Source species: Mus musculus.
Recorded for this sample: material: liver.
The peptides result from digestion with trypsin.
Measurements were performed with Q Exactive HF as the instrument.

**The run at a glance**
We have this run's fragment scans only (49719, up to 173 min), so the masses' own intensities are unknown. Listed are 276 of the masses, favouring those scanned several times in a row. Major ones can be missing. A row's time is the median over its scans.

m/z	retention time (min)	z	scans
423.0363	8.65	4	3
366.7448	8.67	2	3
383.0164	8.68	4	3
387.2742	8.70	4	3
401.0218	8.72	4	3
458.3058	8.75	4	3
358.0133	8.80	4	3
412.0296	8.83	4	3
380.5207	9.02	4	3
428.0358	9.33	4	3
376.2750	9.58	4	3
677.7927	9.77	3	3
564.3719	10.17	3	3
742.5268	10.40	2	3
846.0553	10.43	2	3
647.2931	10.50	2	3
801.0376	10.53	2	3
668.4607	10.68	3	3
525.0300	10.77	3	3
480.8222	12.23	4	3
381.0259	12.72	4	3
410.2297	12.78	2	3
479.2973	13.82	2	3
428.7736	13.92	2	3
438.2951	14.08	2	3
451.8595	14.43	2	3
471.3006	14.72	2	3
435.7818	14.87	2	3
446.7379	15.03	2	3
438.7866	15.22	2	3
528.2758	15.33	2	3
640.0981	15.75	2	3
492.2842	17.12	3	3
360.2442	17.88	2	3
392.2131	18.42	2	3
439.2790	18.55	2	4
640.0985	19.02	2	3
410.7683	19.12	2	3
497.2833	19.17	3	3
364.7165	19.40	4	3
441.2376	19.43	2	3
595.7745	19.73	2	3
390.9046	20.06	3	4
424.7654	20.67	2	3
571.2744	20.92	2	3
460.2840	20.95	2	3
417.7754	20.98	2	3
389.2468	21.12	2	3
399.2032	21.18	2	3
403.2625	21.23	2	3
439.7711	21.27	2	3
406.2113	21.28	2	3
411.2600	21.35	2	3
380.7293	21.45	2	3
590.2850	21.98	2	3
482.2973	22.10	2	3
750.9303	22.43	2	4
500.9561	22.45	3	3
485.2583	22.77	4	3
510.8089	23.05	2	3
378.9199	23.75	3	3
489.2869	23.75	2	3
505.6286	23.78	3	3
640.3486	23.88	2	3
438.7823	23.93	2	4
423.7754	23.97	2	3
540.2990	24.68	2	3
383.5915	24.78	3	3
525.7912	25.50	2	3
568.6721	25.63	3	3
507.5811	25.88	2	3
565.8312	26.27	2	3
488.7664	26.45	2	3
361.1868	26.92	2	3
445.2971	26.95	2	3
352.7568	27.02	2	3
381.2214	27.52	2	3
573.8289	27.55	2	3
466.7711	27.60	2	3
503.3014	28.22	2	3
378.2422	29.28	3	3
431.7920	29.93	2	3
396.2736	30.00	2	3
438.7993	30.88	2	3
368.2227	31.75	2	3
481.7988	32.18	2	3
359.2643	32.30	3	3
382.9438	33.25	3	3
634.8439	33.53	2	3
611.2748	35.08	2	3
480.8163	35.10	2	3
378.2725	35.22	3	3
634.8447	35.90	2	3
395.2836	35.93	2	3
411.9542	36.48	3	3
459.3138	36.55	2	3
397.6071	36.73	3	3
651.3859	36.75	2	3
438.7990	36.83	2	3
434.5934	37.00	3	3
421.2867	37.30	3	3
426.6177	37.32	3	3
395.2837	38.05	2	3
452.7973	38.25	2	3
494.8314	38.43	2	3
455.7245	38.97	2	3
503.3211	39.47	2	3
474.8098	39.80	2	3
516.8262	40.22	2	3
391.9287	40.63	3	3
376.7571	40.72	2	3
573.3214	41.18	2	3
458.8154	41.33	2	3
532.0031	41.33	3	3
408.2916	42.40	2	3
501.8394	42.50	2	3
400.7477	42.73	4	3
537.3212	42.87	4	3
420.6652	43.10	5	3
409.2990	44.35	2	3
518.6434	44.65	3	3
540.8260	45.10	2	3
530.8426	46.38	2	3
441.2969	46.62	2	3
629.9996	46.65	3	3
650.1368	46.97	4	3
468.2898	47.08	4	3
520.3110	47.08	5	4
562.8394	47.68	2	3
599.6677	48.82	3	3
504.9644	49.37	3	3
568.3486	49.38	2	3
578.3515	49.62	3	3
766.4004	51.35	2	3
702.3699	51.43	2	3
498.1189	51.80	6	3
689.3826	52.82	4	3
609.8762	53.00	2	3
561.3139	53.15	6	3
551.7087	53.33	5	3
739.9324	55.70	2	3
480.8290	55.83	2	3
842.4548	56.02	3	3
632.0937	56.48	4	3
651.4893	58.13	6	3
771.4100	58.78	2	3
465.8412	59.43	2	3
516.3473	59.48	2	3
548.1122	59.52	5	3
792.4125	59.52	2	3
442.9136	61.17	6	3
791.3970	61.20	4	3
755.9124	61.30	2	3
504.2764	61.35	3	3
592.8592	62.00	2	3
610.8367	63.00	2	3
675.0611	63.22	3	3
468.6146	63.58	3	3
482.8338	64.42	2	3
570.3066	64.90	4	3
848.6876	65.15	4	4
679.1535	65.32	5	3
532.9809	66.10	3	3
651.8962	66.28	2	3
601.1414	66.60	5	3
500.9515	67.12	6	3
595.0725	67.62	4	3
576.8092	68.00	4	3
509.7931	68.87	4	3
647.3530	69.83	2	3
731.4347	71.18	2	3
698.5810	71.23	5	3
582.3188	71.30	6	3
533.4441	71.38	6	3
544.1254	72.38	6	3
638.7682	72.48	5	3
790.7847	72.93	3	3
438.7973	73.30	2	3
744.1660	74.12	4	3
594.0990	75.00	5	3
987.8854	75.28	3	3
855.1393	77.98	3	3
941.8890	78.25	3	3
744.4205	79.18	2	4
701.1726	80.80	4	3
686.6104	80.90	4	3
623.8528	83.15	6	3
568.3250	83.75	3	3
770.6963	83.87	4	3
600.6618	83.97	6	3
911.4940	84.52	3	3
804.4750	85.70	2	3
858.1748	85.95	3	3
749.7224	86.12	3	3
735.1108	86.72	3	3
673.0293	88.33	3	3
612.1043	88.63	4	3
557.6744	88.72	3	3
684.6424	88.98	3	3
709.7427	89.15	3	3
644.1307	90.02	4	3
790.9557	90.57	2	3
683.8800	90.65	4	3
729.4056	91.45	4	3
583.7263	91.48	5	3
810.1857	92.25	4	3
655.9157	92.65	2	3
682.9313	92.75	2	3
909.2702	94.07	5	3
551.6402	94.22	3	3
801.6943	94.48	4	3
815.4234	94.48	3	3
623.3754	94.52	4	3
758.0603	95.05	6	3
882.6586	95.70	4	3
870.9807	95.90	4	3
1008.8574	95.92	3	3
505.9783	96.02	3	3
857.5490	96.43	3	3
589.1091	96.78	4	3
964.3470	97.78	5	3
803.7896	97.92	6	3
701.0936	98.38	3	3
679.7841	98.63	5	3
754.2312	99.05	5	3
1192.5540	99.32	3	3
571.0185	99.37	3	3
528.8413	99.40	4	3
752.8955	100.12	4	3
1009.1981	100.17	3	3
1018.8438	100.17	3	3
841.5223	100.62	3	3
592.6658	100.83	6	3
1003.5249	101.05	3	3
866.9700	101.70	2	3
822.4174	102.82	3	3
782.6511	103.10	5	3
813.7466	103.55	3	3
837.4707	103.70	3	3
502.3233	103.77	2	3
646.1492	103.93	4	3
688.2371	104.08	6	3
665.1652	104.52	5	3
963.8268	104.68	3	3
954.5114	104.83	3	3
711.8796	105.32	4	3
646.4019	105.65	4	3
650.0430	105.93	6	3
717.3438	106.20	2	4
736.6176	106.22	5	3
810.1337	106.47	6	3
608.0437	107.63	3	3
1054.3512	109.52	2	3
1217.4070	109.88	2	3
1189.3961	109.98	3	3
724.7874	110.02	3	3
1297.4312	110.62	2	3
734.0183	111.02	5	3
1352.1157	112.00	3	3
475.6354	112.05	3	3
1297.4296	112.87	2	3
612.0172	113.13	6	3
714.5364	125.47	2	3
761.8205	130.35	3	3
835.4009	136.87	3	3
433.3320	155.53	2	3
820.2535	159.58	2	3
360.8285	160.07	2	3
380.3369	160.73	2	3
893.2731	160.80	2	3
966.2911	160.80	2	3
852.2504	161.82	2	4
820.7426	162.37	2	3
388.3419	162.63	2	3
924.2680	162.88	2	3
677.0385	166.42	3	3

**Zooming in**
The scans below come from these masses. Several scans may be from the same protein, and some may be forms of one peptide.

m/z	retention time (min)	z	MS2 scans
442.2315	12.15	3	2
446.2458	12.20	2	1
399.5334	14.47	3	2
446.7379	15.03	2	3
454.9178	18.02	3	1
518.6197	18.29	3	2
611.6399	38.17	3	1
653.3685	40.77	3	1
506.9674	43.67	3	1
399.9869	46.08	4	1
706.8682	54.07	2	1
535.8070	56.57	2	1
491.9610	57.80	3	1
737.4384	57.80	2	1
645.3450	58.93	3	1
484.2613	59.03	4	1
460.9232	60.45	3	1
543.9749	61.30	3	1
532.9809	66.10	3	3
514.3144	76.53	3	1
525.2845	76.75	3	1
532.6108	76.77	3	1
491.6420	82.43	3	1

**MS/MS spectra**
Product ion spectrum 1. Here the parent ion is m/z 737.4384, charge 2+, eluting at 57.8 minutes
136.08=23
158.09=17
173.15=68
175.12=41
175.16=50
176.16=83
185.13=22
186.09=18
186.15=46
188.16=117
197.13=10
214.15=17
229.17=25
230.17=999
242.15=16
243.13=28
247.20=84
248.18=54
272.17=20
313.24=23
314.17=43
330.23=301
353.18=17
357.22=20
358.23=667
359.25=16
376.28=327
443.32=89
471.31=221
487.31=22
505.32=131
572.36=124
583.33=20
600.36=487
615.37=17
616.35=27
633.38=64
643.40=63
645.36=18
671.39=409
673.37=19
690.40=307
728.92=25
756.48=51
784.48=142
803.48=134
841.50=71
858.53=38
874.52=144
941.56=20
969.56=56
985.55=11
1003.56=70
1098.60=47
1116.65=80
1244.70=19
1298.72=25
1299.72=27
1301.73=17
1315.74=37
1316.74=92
Ranked matches: {"[TMT6plex]-QLEALGQEK[TMT6plex]": 0.99}
What each peak is: 158.09 int. GQ-CO, 185.13 int. AL, 186.09 int. GQ, 230.17 cleaved tag, 242.15 int. ALG, 243.13 int. LE, 314.17 int. LEA, 330.23 a(1), 358.23 b(1), 359.25 y(1)-NH3, 376.28 y(1), 443.32 a(2), 471.31 b(2), 487.31 y(2)-H2O, 505.32 y(2), 572.36 a(3), 583.33 b(3)-NH3, 600.36 b(3), 615.37 y(3)-H2O, 616.35 y(3)-NH3, 633.38 y(3), 643.40 a(4), 671.39 b(4), 673.37 y(4)-NH3, 690.40 y(4), 728.92 p-NH3 2+, 756.48 a(5), 784.48 b(5), 803.48 y(5), 841.50 b(6), 874.52 y(6), 941.56 a(7), 969.56 b(7), 985.55 y(7)-H2O, 1003.56 y(7), 1098.60 b(8), 1116.65 y(8)

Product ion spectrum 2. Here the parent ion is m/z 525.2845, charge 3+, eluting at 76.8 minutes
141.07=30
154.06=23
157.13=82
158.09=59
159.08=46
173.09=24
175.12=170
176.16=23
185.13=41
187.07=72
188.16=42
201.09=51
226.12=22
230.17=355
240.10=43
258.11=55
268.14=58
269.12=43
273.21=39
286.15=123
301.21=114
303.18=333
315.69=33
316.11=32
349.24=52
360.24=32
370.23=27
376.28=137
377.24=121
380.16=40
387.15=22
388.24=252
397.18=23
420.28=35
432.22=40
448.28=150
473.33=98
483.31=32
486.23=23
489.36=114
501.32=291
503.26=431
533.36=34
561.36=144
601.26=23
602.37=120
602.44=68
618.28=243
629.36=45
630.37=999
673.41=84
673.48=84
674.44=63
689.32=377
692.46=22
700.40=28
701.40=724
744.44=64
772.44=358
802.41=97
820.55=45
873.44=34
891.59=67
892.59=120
Ranked matches: {"[TMT6plex]-ASLEAAIADAEQR": 0.99}
What each peak is: 157.13 int. AI-CO, 158.09 y(1)-NH3, 159.08 int. AD-CO, 173.09 int. EA-CO, 175.12 y(1), 185.13 int. AI, 187.07 int. AD, 201.09 int. EA, 230.17 cleaved tag, 240.10 int. EQ-H2O, 258.11 int. EQ, 273.21 a(1), 286.15 y(2)-NH3, 301.21 b(1), 303.18 y(2), 316.11 int. DAE, 360.24 a(2), 370.23 b(2)-H2O, 387.15 int. ADAE, 388.24 b(2), 432.22 y(3), 473.33 a(3), 483.31 b(3)-H2O, 486.23 y(4)-NH3, 501.32 b(3), 503.26 y(4), 601.26 y(5)-NH3, 602.37 a(4), 618.28 y(5), 630.37 b(4), 673.41 a(5), 689.32 y(6), 701.40 b(5), 744.44 a(6), 772.44 b(6), 802.41 y(7), 873.44 y(8)

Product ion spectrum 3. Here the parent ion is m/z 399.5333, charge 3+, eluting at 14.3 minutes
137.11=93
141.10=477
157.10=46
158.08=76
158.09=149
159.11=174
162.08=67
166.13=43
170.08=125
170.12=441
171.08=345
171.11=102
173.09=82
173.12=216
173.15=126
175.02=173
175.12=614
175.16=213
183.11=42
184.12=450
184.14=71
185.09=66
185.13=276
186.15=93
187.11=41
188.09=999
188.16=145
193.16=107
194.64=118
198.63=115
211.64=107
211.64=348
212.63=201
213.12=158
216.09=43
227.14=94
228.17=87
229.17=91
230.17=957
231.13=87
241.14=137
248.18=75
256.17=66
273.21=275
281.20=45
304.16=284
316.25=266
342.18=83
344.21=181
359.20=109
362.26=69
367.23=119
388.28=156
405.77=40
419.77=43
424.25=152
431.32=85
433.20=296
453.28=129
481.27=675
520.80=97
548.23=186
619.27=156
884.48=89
Ranked matches: {"[TMT6plex]-HGGPADEER": 0.99}
What each peak is: 158.09 y(1)-NH3, 175.12 y(1), 184.12 b(1) 2+, 212.63 b(2) 2+, 230.17 cleaved tag, 241.14 b(3) 2+, 304.16 y(2), 367.23 b(1), 424.25 b(2), 433.20 y(3), 453.28 a(3), 481.27 b(3), 548.23 y(4), 619.27 y(5)

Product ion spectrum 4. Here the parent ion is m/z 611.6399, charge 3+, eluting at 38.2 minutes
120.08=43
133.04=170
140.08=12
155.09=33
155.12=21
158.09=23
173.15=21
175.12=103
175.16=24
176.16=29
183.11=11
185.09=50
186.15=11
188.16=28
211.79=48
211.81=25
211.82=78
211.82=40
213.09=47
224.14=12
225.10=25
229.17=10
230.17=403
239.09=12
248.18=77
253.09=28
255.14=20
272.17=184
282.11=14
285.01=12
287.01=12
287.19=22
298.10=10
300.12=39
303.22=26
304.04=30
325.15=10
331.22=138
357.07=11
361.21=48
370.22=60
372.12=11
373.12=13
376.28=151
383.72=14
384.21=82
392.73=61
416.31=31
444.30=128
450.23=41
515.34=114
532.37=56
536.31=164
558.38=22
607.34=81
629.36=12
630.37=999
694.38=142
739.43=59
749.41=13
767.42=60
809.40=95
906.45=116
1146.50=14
Ranked matches: {"[TMT6plex]-TIADHC[Carbamidomethyl]PDSAC[Carbamidomethyl]K[TMT6plex]": 0.99}
What each peak is: 133.04 imm. C(cam), 185.09 int. PD-CO, 213.09 int. PD, 225.10 int. DH-CO, 230.17 cleaved tag, 253.09 int. DH, 282.11 int. PDS-H2O, 298.10 int. HC[Carbamidomethyl], 300.12 int. PDS, 303.22 a(1), 331.22 b(1), 373.12 int. C[Carbamidomethyl]PD, 376.28 y(1), 384.21 b(5) 2+, 416.31 a(2), 444.30 b(2), 515.34 b(3), 536.31 y(2), 607.34 y(3), 630.37 b(4), 694.38 y(4), 739.43 a(5), 749.41 b(5)-H2O, 767.42 b(5), 809.40 y(5), 906.45 y(6)

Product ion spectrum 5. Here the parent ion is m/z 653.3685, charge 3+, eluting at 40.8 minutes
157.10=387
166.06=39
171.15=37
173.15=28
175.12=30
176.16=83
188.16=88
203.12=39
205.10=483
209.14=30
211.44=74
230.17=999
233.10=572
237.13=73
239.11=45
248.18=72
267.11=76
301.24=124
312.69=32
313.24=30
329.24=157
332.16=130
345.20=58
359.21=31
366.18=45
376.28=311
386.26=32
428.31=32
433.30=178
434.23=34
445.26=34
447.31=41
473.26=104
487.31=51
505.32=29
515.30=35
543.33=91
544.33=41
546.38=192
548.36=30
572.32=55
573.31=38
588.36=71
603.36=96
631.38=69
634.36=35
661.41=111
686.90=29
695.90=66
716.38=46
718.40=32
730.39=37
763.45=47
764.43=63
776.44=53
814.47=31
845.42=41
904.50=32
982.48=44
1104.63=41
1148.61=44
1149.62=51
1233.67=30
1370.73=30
Ranked matches: {"TMVVHEK[TMT6plex]QDDLGK[TMT6plex]": 0.90}
What each peak is: 205.10 a(2), 230.17 cleaved tag, 233.10 b(2), 332.16 b(3), 366.18 int. VHE, 376.28 y(1), 433.30 y(2), 546.38 y(3), 631.38 y(7) 2+, 661.41 y(4), 686.90 y(8)-H2O 2+, 695.90 y(8) 2+, 716.38 int. K[TMT6plex]QDD, 730.39 int. EK[TMT6plex]QD, 764.43 y(9) 2+, 776.44 y(5), 904.50 y(6)

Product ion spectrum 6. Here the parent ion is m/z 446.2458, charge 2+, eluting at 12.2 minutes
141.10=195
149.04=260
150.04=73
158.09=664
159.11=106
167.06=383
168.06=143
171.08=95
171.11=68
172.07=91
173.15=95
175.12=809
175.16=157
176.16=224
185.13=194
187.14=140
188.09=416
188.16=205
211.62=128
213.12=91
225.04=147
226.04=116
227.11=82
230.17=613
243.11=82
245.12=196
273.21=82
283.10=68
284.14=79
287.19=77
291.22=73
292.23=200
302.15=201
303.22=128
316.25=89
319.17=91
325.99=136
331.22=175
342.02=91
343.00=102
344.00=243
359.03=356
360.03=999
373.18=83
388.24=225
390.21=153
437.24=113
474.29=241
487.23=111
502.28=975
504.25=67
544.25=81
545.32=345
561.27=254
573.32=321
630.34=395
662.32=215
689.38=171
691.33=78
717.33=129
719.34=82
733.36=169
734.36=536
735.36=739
Ranked matches: {"[TMT6plex]-TGNAGSR": 0.99}
What each peak is: 158.09 y(1)-NH3, 175.12 y(1), 230.17 cleaved tag, 243.11 int. GNA, 245.12 y(2)-NH3, 302.15 y(3)-NH3, 303.22 a(1), 319.17 y(3), 331.22 b(1), 373.18 y(4)-NH3, 388.24 b(2), 390.21 y(4), 437.24 p-H2O 2+, 474.29 a(3), 487.23 y(5)-NH3, 502.28 b(3), 504.25 y(5), 544.25 y(6)-NH3, 545.32 a(4), 561.27 y(6), 573.32 b(4), 630.34 b(5)

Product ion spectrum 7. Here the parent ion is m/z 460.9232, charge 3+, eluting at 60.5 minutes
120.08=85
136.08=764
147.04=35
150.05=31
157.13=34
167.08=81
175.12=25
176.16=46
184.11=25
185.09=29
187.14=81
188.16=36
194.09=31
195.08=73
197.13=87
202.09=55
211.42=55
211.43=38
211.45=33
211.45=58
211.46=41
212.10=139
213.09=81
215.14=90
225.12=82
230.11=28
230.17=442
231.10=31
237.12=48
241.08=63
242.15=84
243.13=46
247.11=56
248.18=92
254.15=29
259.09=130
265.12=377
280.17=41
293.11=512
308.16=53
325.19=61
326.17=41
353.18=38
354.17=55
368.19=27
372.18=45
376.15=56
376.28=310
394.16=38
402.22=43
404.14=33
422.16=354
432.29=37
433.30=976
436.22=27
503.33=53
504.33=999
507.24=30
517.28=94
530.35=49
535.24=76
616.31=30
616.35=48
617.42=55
Ranked matches: {"YEELQTLAGK[TMT6plex]": 0.99}
What each peak is: 136.08 imm. Y, 187.14 int. TL-CO, 197.13 int. TL-H2O, 212.10 int. QT-H2O, 215.14 int. TL, 225.12 int. EL-H2O, 230.11 int. QT, 230.17 cleaved tag, 231.10 int. EE-CO, 241.08 int. EE-H2O, 242.15 int. LQ, 243.13 int. EL, 259.09 int. EE, 265.12 a(2), 293.11 b(2), 354.17 int. EEL-H2O, 372.18 int. EEL, 376.28 y(1), 394.16 a(3), 404.14 b(3)-H2O, 422.16 b(3), 433.30 y(2), 504.33 y(3), 507.24 a(4), 535.24 b(4), 617.42 y(4)

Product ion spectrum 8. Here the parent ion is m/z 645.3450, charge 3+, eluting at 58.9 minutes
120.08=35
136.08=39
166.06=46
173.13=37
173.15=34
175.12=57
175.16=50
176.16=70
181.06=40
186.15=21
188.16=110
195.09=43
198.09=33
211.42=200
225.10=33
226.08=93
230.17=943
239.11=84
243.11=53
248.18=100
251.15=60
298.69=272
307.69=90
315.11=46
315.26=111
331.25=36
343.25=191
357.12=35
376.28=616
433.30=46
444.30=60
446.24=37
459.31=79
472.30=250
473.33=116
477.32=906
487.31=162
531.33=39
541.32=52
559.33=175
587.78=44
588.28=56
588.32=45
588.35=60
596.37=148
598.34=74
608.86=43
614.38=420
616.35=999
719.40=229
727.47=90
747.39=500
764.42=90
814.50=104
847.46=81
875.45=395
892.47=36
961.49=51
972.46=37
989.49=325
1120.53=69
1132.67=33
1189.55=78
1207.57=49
Ranked matches: {"[TMT6plex]-LESGMQNMSIHTK[TMT6plex]": 0.99}
What each peak is: 230.17 cleaved tag, 239.11 int. HT, 243.11 int. QN, 251.15 int. IH, 298.69 y(3)-H2O 2+, 307.69 y(3) 2+, 315.26 a(1), 343.25 b(1), 376.28 y(1), 444.30 a(2), 459.31 y(2)-H2O, 472.30 b(2), 477.32 y(2), 531.33 a(3), 541.32 b(3)-H2O, 559.33 b(3), 588.35 a(4), 596.37 y(3)-H2O, 598.34 b(4)-H2O, 614.38 y(3), 616.35 b(4), 719.40 a(5), 727.47 y(4), 747.39 b(5), 814.50 y(5), 847.46 a(6), 875.45 b(6), 961.49 a(7), 972.46 b(7)-NH3, 989.49 b(7), 1120.53 b(8), 1189.55 b(9)-H2O, 1207.57 b(9)

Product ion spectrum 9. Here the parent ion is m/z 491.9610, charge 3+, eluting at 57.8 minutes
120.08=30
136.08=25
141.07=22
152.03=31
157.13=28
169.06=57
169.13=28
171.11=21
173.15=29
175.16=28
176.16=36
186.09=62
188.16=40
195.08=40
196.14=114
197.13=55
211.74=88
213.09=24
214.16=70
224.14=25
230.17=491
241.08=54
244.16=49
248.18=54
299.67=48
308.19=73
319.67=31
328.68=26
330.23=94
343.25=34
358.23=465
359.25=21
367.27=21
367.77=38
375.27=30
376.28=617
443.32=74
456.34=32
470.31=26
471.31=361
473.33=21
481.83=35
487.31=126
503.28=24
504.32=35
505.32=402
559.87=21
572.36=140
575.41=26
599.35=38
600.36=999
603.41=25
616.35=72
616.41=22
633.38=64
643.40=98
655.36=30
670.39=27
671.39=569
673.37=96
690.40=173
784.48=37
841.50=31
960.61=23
The same neutral mass as scan 1, in a different charge state and at about the same time. The peaks in common include that scan's b(3), b(4), b(5), b(6), y(1), y(2), y(3) and y(4).
Ranked matches: {"[TMT6plex]-QLEALGQEK[TMT6plex]": 0.99}
What each peak is: 171.11 int. LG, 186.09 int. GQ, 230.17 cleaved tag, 244.16 y(2)-H2O 2+, 308.19 y(3)-H2O 2+, 330.23 a(1), 358.23 b(1), 359.25 y(1)-NH3, 376.28 y(1), 443.32 a(2), 471.31 b(2), 487.31 y(2)-H2O, 505.32 y(2), 572.36 a(3), 600.36 b(3), 616.35 y(3)-NH3, 633.38 y(3), 643.40 a(4), 671.39 b(4), 673.37 y(4)-NH3, 690.40 y(4), 784.48 b(5), 841.50 b(6)

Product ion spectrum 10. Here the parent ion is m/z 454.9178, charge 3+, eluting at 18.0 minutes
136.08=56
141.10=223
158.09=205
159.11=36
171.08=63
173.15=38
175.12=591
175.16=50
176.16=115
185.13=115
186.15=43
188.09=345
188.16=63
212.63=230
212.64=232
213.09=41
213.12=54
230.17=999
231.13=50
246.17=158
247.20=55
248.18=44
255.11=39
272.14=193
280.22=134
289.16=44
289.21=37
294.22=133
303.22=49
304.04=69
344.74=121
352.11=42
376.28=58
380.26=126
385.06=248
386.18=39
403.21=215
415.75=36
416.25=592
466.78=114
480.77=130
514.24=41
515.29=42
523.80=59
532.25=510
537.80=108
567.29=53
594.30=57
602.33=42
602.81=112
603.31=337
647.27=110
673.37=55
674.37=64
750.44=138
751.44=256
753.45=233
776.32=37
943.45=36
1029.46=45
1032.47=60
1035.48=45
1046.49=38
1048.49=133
Ranked matches: {"[TMT6plex]-K[TMT6plex]EDENNR": 0.99}
What each peak is: 158.09 y(1)-NH3, 175.12 y(1), 230.17 cleaved tag, 272.14 y(2)-NH3, 289.16 y(2), 294.22 b(1) 2+, 386.18 y(3)-NH3, 403.21 y(3), 416.25 b(3) 2+, 480.77 b(4) 2+, 514.24 y(4)-H2O, 532.25 y(4), 537.80 b(5) 2+, 647.27 y(5), 776.32 y(6)

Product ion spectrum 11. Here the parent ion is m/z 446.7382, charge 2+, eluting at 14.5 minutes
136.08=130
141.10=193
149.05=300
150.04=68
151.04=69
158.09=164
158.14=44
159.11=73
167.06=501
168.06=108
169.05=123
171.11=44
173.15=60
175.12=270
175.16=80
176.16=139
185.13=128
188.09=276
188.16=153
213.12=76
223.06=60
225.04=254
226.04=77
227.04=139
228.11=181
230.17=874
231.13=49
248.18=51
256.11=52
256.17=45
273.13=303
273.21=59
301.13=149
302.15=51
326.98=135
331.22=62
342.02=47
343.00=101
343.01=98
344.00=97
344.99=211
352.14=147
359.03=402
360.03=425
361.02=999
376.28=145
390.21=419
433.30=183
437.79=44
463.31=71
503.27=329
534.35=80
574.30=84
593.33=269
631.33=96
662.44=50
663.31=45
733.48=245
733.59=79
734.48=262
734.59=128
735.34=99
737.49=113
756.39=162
Against scan 6, the neutral mass is about 0.98 Da heavier. Shared peaks include that scan's b(1), y(1) and y(4). Moved by the same mass: that scan's b(3) to 503.27, b(4) to 574.30, b(5) to 631.33.
Ranked matches: {"[TMT6plex]-TGN[Deamidated]AGSR": 0.70}
What each peak is: 158.09 y(1)-NH3, 175.12 y(1), 230.17 cleaved tag, 302.15 y(3)-NH3, 331.22 b(1), 390.21 y(4), 503.27 b(3), 574.30 b(4), 631.33 b(5)

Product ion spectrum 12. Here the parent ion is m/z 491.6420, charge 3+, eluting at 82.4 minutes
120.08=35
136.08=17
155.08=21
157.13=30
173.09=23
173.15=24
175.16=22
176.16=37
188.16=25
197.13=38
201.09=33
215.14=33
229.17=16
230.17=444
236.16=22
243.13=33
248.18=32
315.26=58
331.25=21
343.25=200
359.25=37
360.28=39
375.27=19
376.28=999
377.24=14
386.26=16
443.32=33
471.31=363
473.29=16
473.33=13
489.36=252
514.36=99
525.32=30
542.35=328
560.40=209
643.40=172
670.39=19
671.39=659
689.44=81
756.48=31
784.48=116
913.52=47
Ranked matches: {"[TMT6plex]-LQAEIEALK[TMT6plex]": 0.99}
What each peak is: 173.09 int. AE-CO, 201.09 int. AE, 215.14 int. EI-CO, 230.17 cleaved tag, 243.13 int. EI, 315.26 a(1), 343.25 b(1), 359.25 y(1)-NH3, 376.28 y(1), 443.32 a(2), 471.31 b(2), 489.36 y(2), 514.36 a(3), 525.32 b(3)-NH3, 542.35 b(3), 560.40 y(3), 643.40 a(4), 671.39 b(4), 689.44 y(4), 756.48 a(5), 784.48 b(5), 913.52 b(6)

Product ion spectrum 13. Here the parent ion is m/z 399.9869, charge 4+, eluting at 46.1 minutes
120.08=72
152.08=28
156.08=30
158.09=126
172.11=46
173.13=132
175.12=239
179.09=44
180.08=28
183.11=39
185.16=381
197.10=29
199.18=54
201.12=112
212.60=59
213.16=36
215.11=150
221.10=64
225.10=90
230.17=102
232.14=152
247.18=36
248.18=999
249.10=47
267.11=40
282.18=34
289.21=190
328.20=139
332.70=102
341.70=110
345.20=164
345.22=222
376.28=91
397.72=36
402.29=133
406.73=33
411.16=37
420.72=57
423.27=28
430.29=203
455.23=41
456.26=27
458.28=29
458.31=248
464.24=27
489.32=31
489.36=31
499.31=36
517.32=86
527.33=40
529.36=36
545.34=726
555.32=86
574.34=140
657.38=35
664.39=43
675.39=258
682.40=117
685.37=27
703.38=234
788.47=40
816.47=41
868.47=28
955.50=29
Ranked matches: {"[TMT6plex]-VISLSGEHSIIGR": 0.99}
What each peak is: 158.09 y(1)-NH3, 175.12 y(1), 215.11 y(2)-NH3, 230.17 cleaved tag, 232.14 y(2), 328.20 y(3)-NH3, 332.70 y(6)-H2O 2+, 341.70 y(6) 2+, 345.22 y(3), 411.16 int. SGEH, 458.31 y(4), 527.33 y(5)-H2O, 529.36 b(3), 545.34 y(5), 664.39 y(6)-H2O, 682.40 y(6), 868.47 y(8), 955.50 y(9)

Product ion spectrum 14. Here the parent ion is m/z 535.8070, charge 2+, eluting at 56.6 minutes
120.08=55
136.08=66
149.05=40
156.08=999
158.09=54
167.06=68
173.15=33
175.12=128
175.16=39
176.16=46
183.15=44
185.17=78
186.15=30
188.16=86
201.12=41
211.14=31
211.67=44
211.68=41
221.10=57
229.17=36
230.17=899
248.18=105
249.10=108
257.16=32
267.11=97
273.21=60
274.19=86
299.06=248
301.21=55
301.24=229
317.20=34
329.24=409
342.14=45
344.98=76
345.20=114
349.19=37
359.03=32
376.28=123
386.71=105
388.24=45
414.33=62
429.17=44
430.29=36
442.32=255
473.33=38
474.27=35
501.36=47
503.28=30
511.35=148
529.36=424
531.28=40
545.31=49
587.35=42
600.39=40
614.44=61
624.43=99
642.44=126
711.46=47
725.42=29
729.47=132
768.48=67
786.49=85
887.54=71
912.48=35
Relative to scan 13, the neutral mass is about 526.32 Da lighter. Shared peaks include scan 13's b(3). Shifted by that mass: scan 13's y(6) to 156.08 (y(1) here), y(8) to 342.14 (y(3) here), y(9) to 429.17 (y(4) here).
Ranked matches: {"[TMT6plex]-VISLSGEH": 0.99}
What each peak is: 156.08 y(1), 201.12 int. IS, 230.17 cleaved tag, 267.11 y(2)-H2O, 301.24 a(1), 329.24 b(1), 342.14 y(3), 414.33 a(2), 429.17 y(4), 442.32 b(2), 501.36 a(3), 511.35 b(3)-H2O, 529.36 b(3), 614.44 a(4), 624.43 b(4)-H2O, 642.44 b(4), 711.46 b(5)-H2O, 729.47 b(5), 768.48 b(6)-H2O, 786.49 b(6)

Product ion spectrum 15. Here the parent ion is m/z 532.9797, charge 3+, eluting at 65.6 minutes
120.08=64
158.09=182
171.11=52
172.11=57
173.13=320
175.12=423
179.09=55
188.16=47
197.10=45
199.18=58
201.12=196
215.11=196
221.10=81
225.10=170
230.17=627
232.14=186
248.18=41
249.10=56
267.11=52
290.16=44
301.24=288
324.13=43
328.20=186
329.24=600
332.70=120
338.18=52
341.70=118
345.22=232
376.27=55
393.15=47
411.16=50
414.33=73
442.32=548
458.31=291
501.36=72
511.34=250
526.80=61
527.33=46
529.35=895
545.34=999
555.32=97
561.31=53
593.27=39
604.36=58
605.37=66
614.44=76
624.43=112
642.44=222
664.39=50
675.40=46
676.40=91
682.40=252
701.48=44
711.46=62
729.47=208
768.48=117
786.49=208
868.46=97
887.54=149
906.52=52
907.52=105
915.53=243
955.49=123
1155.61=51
The same neutral mass as scan 13, at another charge, but 19 min later. Shared peaks include that scan's y(2), y(3), y(4), y(5), y(6), y(6) 2+, y(8) and y(9).
Ranked matches: {"[TMT6plex]-VISLSGEHSIIGR": 0.99}
What each peak is: 158.09 y(1)-NH3, 171.11 int. IG, 173.13 int. IS-CO, 175.12 y(1), 197.10 int. HS-CO, 201.12 int. IS, 215.11 y(2)-NH3, 225.10 int. HS, 230.17 cleaved tag, 232.14 y(2), 249.10 int. EH-H2O, 267.11 int. EH, 301.24 a(1), 324.13 int. GEH, 328.20 y(3)-NH3, 329.24 b(1), 332.70 y(6)-H2O 2+, 338.18 int. HSI, 341.70 y(6) 2+, 345.22 y(3), 411.16 int. SGEH, 414.33 a(2), 442.32 b(2), 458.31 y(4), 501.36 a(3), 511.34 b(3)-H2O, 526.80 b(8) 2+, 527.33 y(5)-H2O, 529.35 b(3), 545.34 y(5), 561.31 b(9)-H2O 2+, 614.44 a(4), 624.43 b(4)-H2O, 642.44 b(4), 664.39 y(6)-H2O, 682.40 y(6), 701.48 a(5), 711.46 b(5)-H2O, 729.47 b(5), 768.48 b(6)-H2O, 786.49 b(6), 868.46 y(8), 887.54 a(7), 915.53 b(7), 955.49 y(9), 1155.61 y(11)

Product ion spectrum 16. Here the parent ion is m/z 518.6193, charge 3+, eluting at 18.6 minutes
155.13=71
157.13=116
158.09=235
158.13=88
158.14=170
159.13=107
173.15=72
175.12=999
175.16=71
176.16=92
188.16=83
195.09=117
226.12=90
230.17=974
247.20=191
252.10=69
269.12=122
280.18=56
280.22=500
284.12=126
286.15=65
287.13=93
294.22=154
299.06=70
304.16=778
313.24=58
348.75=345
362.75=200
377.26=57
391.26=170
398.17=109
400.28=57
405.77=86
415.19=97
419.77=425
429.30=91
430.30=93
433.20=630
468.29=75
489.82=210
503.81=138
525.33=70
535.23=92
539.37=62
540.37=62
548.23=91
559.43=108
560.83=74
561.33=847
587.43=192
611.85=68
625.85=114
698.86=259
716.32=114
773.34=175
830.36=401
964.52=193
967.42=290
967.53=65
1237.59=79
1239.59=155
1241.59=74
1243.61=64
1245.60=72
Relative to scan 3, the neutral mass is about 357.26 Da heavier. Recurring here: that scan's y(1), y(2), y(3) and y(4). Moved by the same mass, divided by the ion's charge: scan 3's b(1) 2+ to 362.75 (b(2) 2+ here), b(2) 2+ to 391.26 (b(3) 2+ here), b(3) 2+ to 419.77 (b(4) 2+ here).
Ranked matches: {"[TMT6plex]-K[TMT6plex]HGGPADEER": 0.99}
What each peak is: 158.09 y(1)-NH3, 175.12 y(1), 195.09 int. HG, 226.12 int. GPA, 230.17 cleaved tag, 284.12 int. PAD, 286.15 y(2)-H2O, 287.13 y(2)-NH3, 294.22 b(1) 2+, 304.16 y(2), 362.75 b(2) 2+, 391.26 b(3) 2+, 415.19 y(3)-H2O, 419.77 b(4) 2+, 433.20 y(3), 468.29 b(5) 2+, 503.81 b(6) 2+, 548.23 y(4), 559.43 a(1), 561.33 b(7) 2+, 587.43 b(1), 625.85 b(8) 2+, 716.32 y(6), 773.34 y(7), 830.36 y(8), 967.42 y(9)

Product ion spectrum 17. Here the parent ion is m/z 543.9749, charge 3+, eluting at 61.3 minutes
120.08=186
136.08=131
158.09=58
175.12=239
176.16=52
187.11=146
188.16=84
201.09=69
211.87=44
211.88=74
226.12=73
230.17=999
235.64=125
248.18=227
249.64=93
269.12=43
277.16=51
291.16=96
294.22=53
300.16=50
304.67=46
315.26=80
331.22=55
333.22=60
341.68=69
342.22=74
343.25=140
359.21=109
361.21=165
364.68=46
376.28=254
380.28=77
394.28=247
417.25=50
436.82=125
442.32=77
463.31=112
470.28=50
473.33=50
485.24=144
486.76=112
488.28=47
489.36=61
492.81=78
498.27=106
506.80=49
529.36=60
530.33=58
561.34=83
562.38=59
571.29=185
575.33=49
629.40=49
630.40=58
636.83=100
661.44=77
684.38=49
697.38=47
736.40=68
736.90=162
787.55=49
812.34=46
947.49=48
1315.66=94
Ranked matches: {"[TMT6plex]-LVSESSDVVSK[TMT6plex] plus a sodium ion in place of a proton (+21.982 Da), site not determined": 0.40}
What each peak is: 230.17 cleaved tag, 315.26 a(1), 343.25 b(1), 376.28 y(1), 442.32 b(2), 463.31 y(2), 486.76 y(7) 2+, 529.36 b(3), 562.38 y(3), 661.44 y(4)

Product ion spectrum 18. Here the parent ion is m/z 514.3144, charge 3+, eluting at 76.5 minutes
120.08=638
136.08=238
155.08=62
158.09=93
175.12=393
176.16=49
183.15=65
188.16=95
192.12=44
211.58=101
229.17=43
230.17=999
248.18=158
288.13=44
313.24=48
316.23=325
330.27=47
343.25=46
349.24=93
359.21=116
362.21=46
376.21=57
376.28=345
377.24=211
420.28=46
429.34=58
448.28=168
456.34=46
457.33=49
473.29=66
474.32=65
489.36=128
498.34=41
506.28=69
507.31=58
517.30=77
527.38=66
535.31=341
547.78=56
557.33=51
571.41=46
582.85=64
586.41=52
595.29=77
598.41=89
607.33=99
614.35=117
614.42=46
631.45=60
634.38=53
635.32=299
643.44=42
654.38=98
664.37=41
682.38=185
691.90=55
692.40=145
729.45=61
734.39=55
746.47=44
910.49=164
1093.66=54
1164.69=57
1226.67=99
Ranked matches: {"[TMT6plex]-FASFIDK[TMT6plex]VR": 0.99}
What each peak is: 120.08 imm. F, 158.09 y(1)-NH3, 175.12 y(1), 230.17 cleaved tag, 316.23 y(3) 2+, 349.24 a(1), 377.24 b(1), 420.28 a(2), 429.34 int. K[TMT6plex]V-CO, 448.28 b(2), 457.33 int. K[TMT6plex]V, 473.29 int. DK[TMT6plex], 507.31 a(3), 517.30 b(3)-H2O, 535.31 b(3), 582.85 y(8) 2+, 614.42 y(3)-NH3, 631.45 y(3), 634.38 b(7) 2+, 654.38 a(4), 664.37 b(4)-H2O, 682.38 b(4), 729.45 y(4)-NH3, 746.47 y(4), 910.49 b(6), 1093.66 y(7), 1164.69 y(8)

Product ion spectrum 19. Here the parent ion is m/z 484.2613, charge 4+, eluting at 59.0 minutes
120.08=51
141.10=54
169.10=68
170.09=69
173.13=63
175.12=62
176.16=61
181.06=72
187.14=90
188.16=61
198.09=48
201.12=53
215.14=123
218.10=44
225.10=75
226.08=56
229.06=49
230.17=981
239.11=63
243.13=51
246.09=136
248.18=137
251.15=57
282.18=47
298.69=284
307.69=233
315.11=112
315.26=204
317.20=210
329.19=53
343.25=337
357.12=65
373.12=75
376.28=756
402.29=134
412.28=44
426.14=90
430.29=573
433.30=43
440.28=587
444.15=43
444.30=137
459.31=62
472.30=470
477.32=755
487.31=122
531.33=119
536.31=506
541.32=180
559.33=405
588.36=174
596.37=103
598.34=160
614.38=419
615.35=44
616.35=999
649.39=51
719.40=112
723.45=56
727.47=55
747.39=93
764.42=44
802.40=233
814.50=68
Same neutral mass as scan 8, at another charge and at about the same time. Recurring here: scan 8's b(4), b(5), y(1), y(2), y(3), y(3) 2+, y(4) and y(5).
Ranked matches: {"[TMT6plex]-LESGMQNMSIHTK[TMT6plex]": 0.99}
What each peak is: 173.13 int. SI-CO, 201.12 int. SI, 218.10 int. NM-CO, 230.17 cleaved tag, 239.11 int. HT, 246.09 int. NM, 251.15 int. IH, 298.69 y(3)-H2O 2+, 307.69 y(3) 2+, 315.26 a(1), 343.25 b(1), 376.28 y(1), 444.30 a(2), 459.31 y(2)-H2O, 472.30 b(2), 477.32 y(2), 531.33 a(3), 541.32 b(3)-H2O, 559.33 b(3), 588.36 a(4), 596.37 y(3)-H2O, 598.34 b(4)-H2O, 614.38 y(3), 616.35 b(4), 719.40 a(5), 727.47 y(4), 747.39 b(5), 814.50 y(5)

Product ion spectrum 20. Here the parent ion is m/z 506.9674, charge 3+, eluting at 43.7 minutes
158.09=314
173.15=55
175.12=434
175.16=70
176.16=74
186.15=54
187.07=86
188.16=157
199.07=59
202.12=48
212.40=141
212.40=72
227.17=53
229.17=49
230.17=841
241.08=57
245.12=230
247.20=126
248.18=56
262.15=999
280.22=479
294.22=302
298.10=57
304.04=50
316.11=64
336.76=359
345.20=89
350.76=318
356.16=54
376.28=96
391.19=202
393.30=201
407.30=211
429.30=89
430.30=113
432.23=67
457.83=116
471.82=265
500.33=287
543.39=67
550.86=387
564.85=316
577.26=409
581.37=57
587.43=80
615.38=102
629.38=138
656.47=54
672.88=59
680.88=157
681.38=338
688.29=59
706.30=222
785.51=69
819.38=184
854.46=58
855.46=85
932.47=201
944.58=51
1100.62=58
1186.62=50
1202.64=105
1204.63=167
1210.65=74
Ranked matches: {"[TMT6plex]-K[TMT6plex]LLEGEESR": 0.99}
What each peak is: 158.09 y(1)-NH3, 175.12 y(1), 187.07 int. EG, 227.17 int. LL, 230.17 cleaved tag, 245.12 y(2)-NH3, 262.15 y(2), 294.22 b(1) 2+, 298.10 int. EGE-H2O, 316.11 int. EGE, 350.76 b(2) 2+, 391.19 y(3), 407.30 b(3) 2+, 471.82 b(4) 2+, 500.33 b(5) 2+, 564.85 b(6) 2+, 577.26 y(5), 587.43 b(1), 629.38 b(7) 2+, 688.29 y(6)-H2O, 706.30 y(6), 819.38 y(7), 932.47 y(8)

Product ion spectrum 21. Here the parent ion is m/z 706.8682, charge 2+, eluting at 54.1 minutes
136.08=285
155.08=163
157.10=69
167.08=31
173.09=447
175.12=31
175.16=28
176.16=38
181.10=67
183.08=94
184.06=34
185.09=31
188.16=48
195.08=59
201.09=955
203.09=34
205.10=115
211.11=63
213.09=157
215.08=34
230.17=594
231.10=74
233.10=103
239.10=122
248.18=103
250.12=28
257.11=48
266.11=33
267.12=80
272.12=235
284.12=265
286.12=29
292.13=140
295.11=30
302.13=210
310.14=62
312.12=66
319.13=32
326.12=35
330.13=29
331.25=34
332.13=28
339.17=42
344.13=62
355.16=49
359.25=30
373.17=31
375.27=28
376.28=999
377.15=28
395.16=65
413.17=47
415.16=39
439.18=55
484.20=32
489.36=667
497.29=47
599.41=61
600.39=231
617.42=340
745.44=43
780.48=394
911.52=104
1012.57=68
Ranked matches: {"AEAETMYQIK[TMT6plex]": 0.99}
What each peak is: 136.08 imm. Y, 173.09 a(2), 183.08 b(2)-H2O, 201.09 b(2), 205.10 int. TM-CO, 213.09 int. ET-H2O, 215.08 int. TM-H2O, 230.17 cleaved tag, 231.10 int. ET, 233.10 int. TM, 267.12 int. MY-CO, 272.12 b(3), 284.12 int. AET-H2O, 292.13 int. YQ, 295.11 int. MY, 302.13 int. AET, 312.12 int. EAE-H2O, 330.13 int. EAE, 359.25 y(1)-NH3, 376.28 y(1), 484.20 b(5)-H2O, 489.36 y(2), 599.41 y(3)-H2O, 600.39 y(3)-NH3, 617.42 y(3), 780.48 y(4), 911.52 y(5), 1012.57 y(6)

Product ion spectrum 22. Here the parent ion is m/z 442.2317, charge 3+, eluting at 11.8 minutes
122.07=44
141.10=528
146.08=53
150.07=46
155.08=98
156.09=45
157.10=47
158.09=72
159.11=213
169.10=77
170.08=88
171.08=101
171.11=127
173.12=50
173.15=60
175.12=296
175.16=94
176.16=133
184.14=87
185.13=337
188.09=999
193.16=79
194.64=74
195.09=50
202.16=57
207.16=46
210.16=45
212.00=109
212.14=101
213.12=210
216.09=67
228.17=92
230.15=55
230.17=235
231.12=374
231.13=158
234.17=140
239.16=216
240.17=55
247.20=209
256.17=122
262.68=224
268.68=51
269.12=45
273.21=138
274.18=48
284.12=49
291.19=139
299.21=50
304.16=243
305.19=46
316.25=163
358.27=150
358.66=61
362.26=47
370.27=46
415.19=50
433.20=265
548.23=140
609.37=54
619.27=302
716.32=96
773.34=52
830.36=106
Relative to scan 16, this peptide measures about 229.16 Da lighter. Shared peaks include that scan's y(1), y(2), y(3), y(4), y(6), y(7) and y(8). Shifted by that mass, divided by the ion's charge: scan 16's b(1) to 358.27, b(4) 2+ to 305.19.
Ranked matches: {"[TMT6plex]-KHGGPADEER": 0.85, "K[TMT6plex]HGGPADEER": 0.10}
The doubt is over which residue is modified.
What each peak is (best match): 158.09 y(1)-NH3, 175.12 y(1), 230.17 cleaved tag, 239.16 b(2)-H2O 2+, 284.12 int. PAD, 304.16 y(2), 305.19 b(4) 2+, 358.27 b(1), 358.66 y(6) 2+, 415.19 y(3)-H2O, 433.20 y(3), 548.23 y(4), 609.37 b(4), 619.27 y(5), 716.32 y(6), 773.34 y(7), 830.36 y(8)

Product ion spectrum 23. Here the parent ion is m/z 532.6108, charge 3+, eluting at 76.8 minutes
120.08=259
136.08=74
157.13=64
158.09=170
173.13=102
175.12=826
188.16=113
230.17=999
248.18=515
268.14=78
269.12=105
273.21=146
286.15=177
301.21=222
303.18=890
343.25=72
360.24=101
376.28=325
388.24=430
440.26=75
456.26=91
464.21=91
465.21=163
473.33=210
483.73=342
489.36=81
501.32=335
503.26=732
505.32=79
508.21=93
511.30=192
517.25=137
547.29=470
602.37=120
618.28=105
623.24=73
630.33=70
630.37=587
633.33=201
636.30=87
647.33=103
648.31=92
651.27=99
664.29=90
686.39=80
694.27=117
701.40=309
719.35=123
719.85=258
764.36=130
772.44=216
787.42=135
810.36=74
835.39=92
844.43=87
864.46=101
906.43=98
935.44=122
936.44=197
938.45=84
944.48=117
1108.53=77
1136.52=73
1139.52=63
Compared with scan 2, the neutral mass is about 21.98 Da heavier. Recurring here: that scan's b(2), b(3), b(4), b(5), b(6), y(1), y(2) and y(4).
Ranked matches: {"[TMT6plex]-ASLEAAIADAEQR + a sodium ion in place of a proton (+21.982 Da) (site open)": 0.90}
What each peak is: 158.09 y(1)-NH3, 175.12 y(1), 230.17 cleaved tag, 273.21 a(1), 286.15 y(2)-NH3, 301.21 b(1), 303.18 y(2), 360.24 a(2), 388.24 b(2), 473.33 a(3), 483.73 y(9) 2+, 501.32 b(3), 503.26 y(4), 602.37 a(4), 623.24 y(5)-NH3, 630.37 b(4), 648.31 y(12) 2+, 694.27 y(6)-NH3, 701.40 b(5), 772.44 b(6)

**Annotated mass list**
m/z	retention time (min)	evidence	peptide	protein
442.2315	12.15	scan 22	[TMT6plex]-KHGGPADEER (site uncertain)	Sod1
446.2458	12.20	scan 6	[TMT6plex]-TGNAGSR	Sod1
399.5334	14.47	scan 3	[TMT6plex]-HGGPADEER	Sod1
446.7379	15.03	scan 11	[TMT6plex]-TGN[Deamidated]AGSR (uncertain)	Sod1, if the peptide is right
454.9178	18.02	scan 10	[TMT6plex]-K[TMT6plex]EDENNR	Hexim1
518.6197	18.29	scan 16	[TMT6plex]-K[TMT6plex]HGGPADEER	Sod1
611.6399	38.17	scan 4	[TMT6plex]-TIADHC[Carbamidomethyl]PDSAC[Carbamidomethyl]K[TMT6plex]	Ctnna1
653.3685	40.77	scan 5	TMVVHEK[TMT6plex]QDDLGK[TMT6plex]	Sod1
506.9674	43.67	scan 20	[TMT6plex]-K[TMT6plex]LLEGEESR	Krt8 (or a close relative)
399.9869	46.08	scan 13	[TMT6plex]-VISLSGEHSIIGR	Sod1
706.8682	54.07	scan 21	AEAETMYQIK[TMT6plex]	Krt8 (or a close relative)
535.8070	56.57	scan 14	[TMT6plex]-VISLSGEH	Sod1
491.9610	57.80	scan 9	[TMT6plex]-QLEALGQEK[TMT6plex]	Krt8 (or a close relative)
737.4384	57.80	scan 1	[TMT6plex]-QLEALGQEK[TMT6plex]	Krt8 (or a close relative)
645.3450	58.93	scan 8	[TMT6plex]-LESGMQNMSIHTK[TMT6plex]	Krt8 (or a close relative)
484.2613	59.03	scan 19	[TMT6plex]-LESGMQNMSIHTK[TMT6plex]	Krt8 (or a close relative)
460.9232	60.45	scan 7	YEELQTLAGK[TMT6plex]	Krt8 (or a close relative)
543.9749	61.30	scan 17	[TMT6plex]-LVSESSDVVSK[TMT6plex] with a sodium ion in place of a proton (+21.982 Da) (unlocalised) (only a guess)	Krt8 (or a close relative), if the peptide is right
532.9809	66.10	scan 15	[TMT6plex]-VISLSGEHSIIGR	Sod1
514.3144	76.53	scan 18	[TMT6plex]-FASFIDK[TMT6plex]VR	Krt8 (or a close relative)
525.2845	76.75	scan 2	[TMT6plex]-ASLEAAIADAEQR	Krt8 (or a close relative)
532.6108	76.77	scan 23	[TMT6plex]-ASLEAAIADAEQR + a sodium ion in place of a proton (+21.982 Da) (site open)	Krt8 (or a close relative)
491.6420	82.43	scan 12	[TMT6plex]-LQAEIEALK[TMT6plex]	Krt8 (or a close relative)

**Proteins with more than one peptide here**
- Scans 1, 2, 7, 8, 9, 12, 18, 19, 20, 21 and 23: 8 peptides of Keratin, type II cytoskeletal 8 (Krt8, P11679). These scans cover residues 108-116, 156-164, 282-301, 323-331, 335-347 and 399-420 of its 490 residues. 2 of the peptides could also come from a close relative. Scan 17 may belong here too.
- Scans 3, 5, 6, 13, 14, 15, 16 and 22: 6 peptides of Superoxide dismutase [Cu-Zn] (Sod1, P08228). These scans cover residues 71-80, 104-129 and 138-144 of its 154 residues. Scan 11 may belong here too.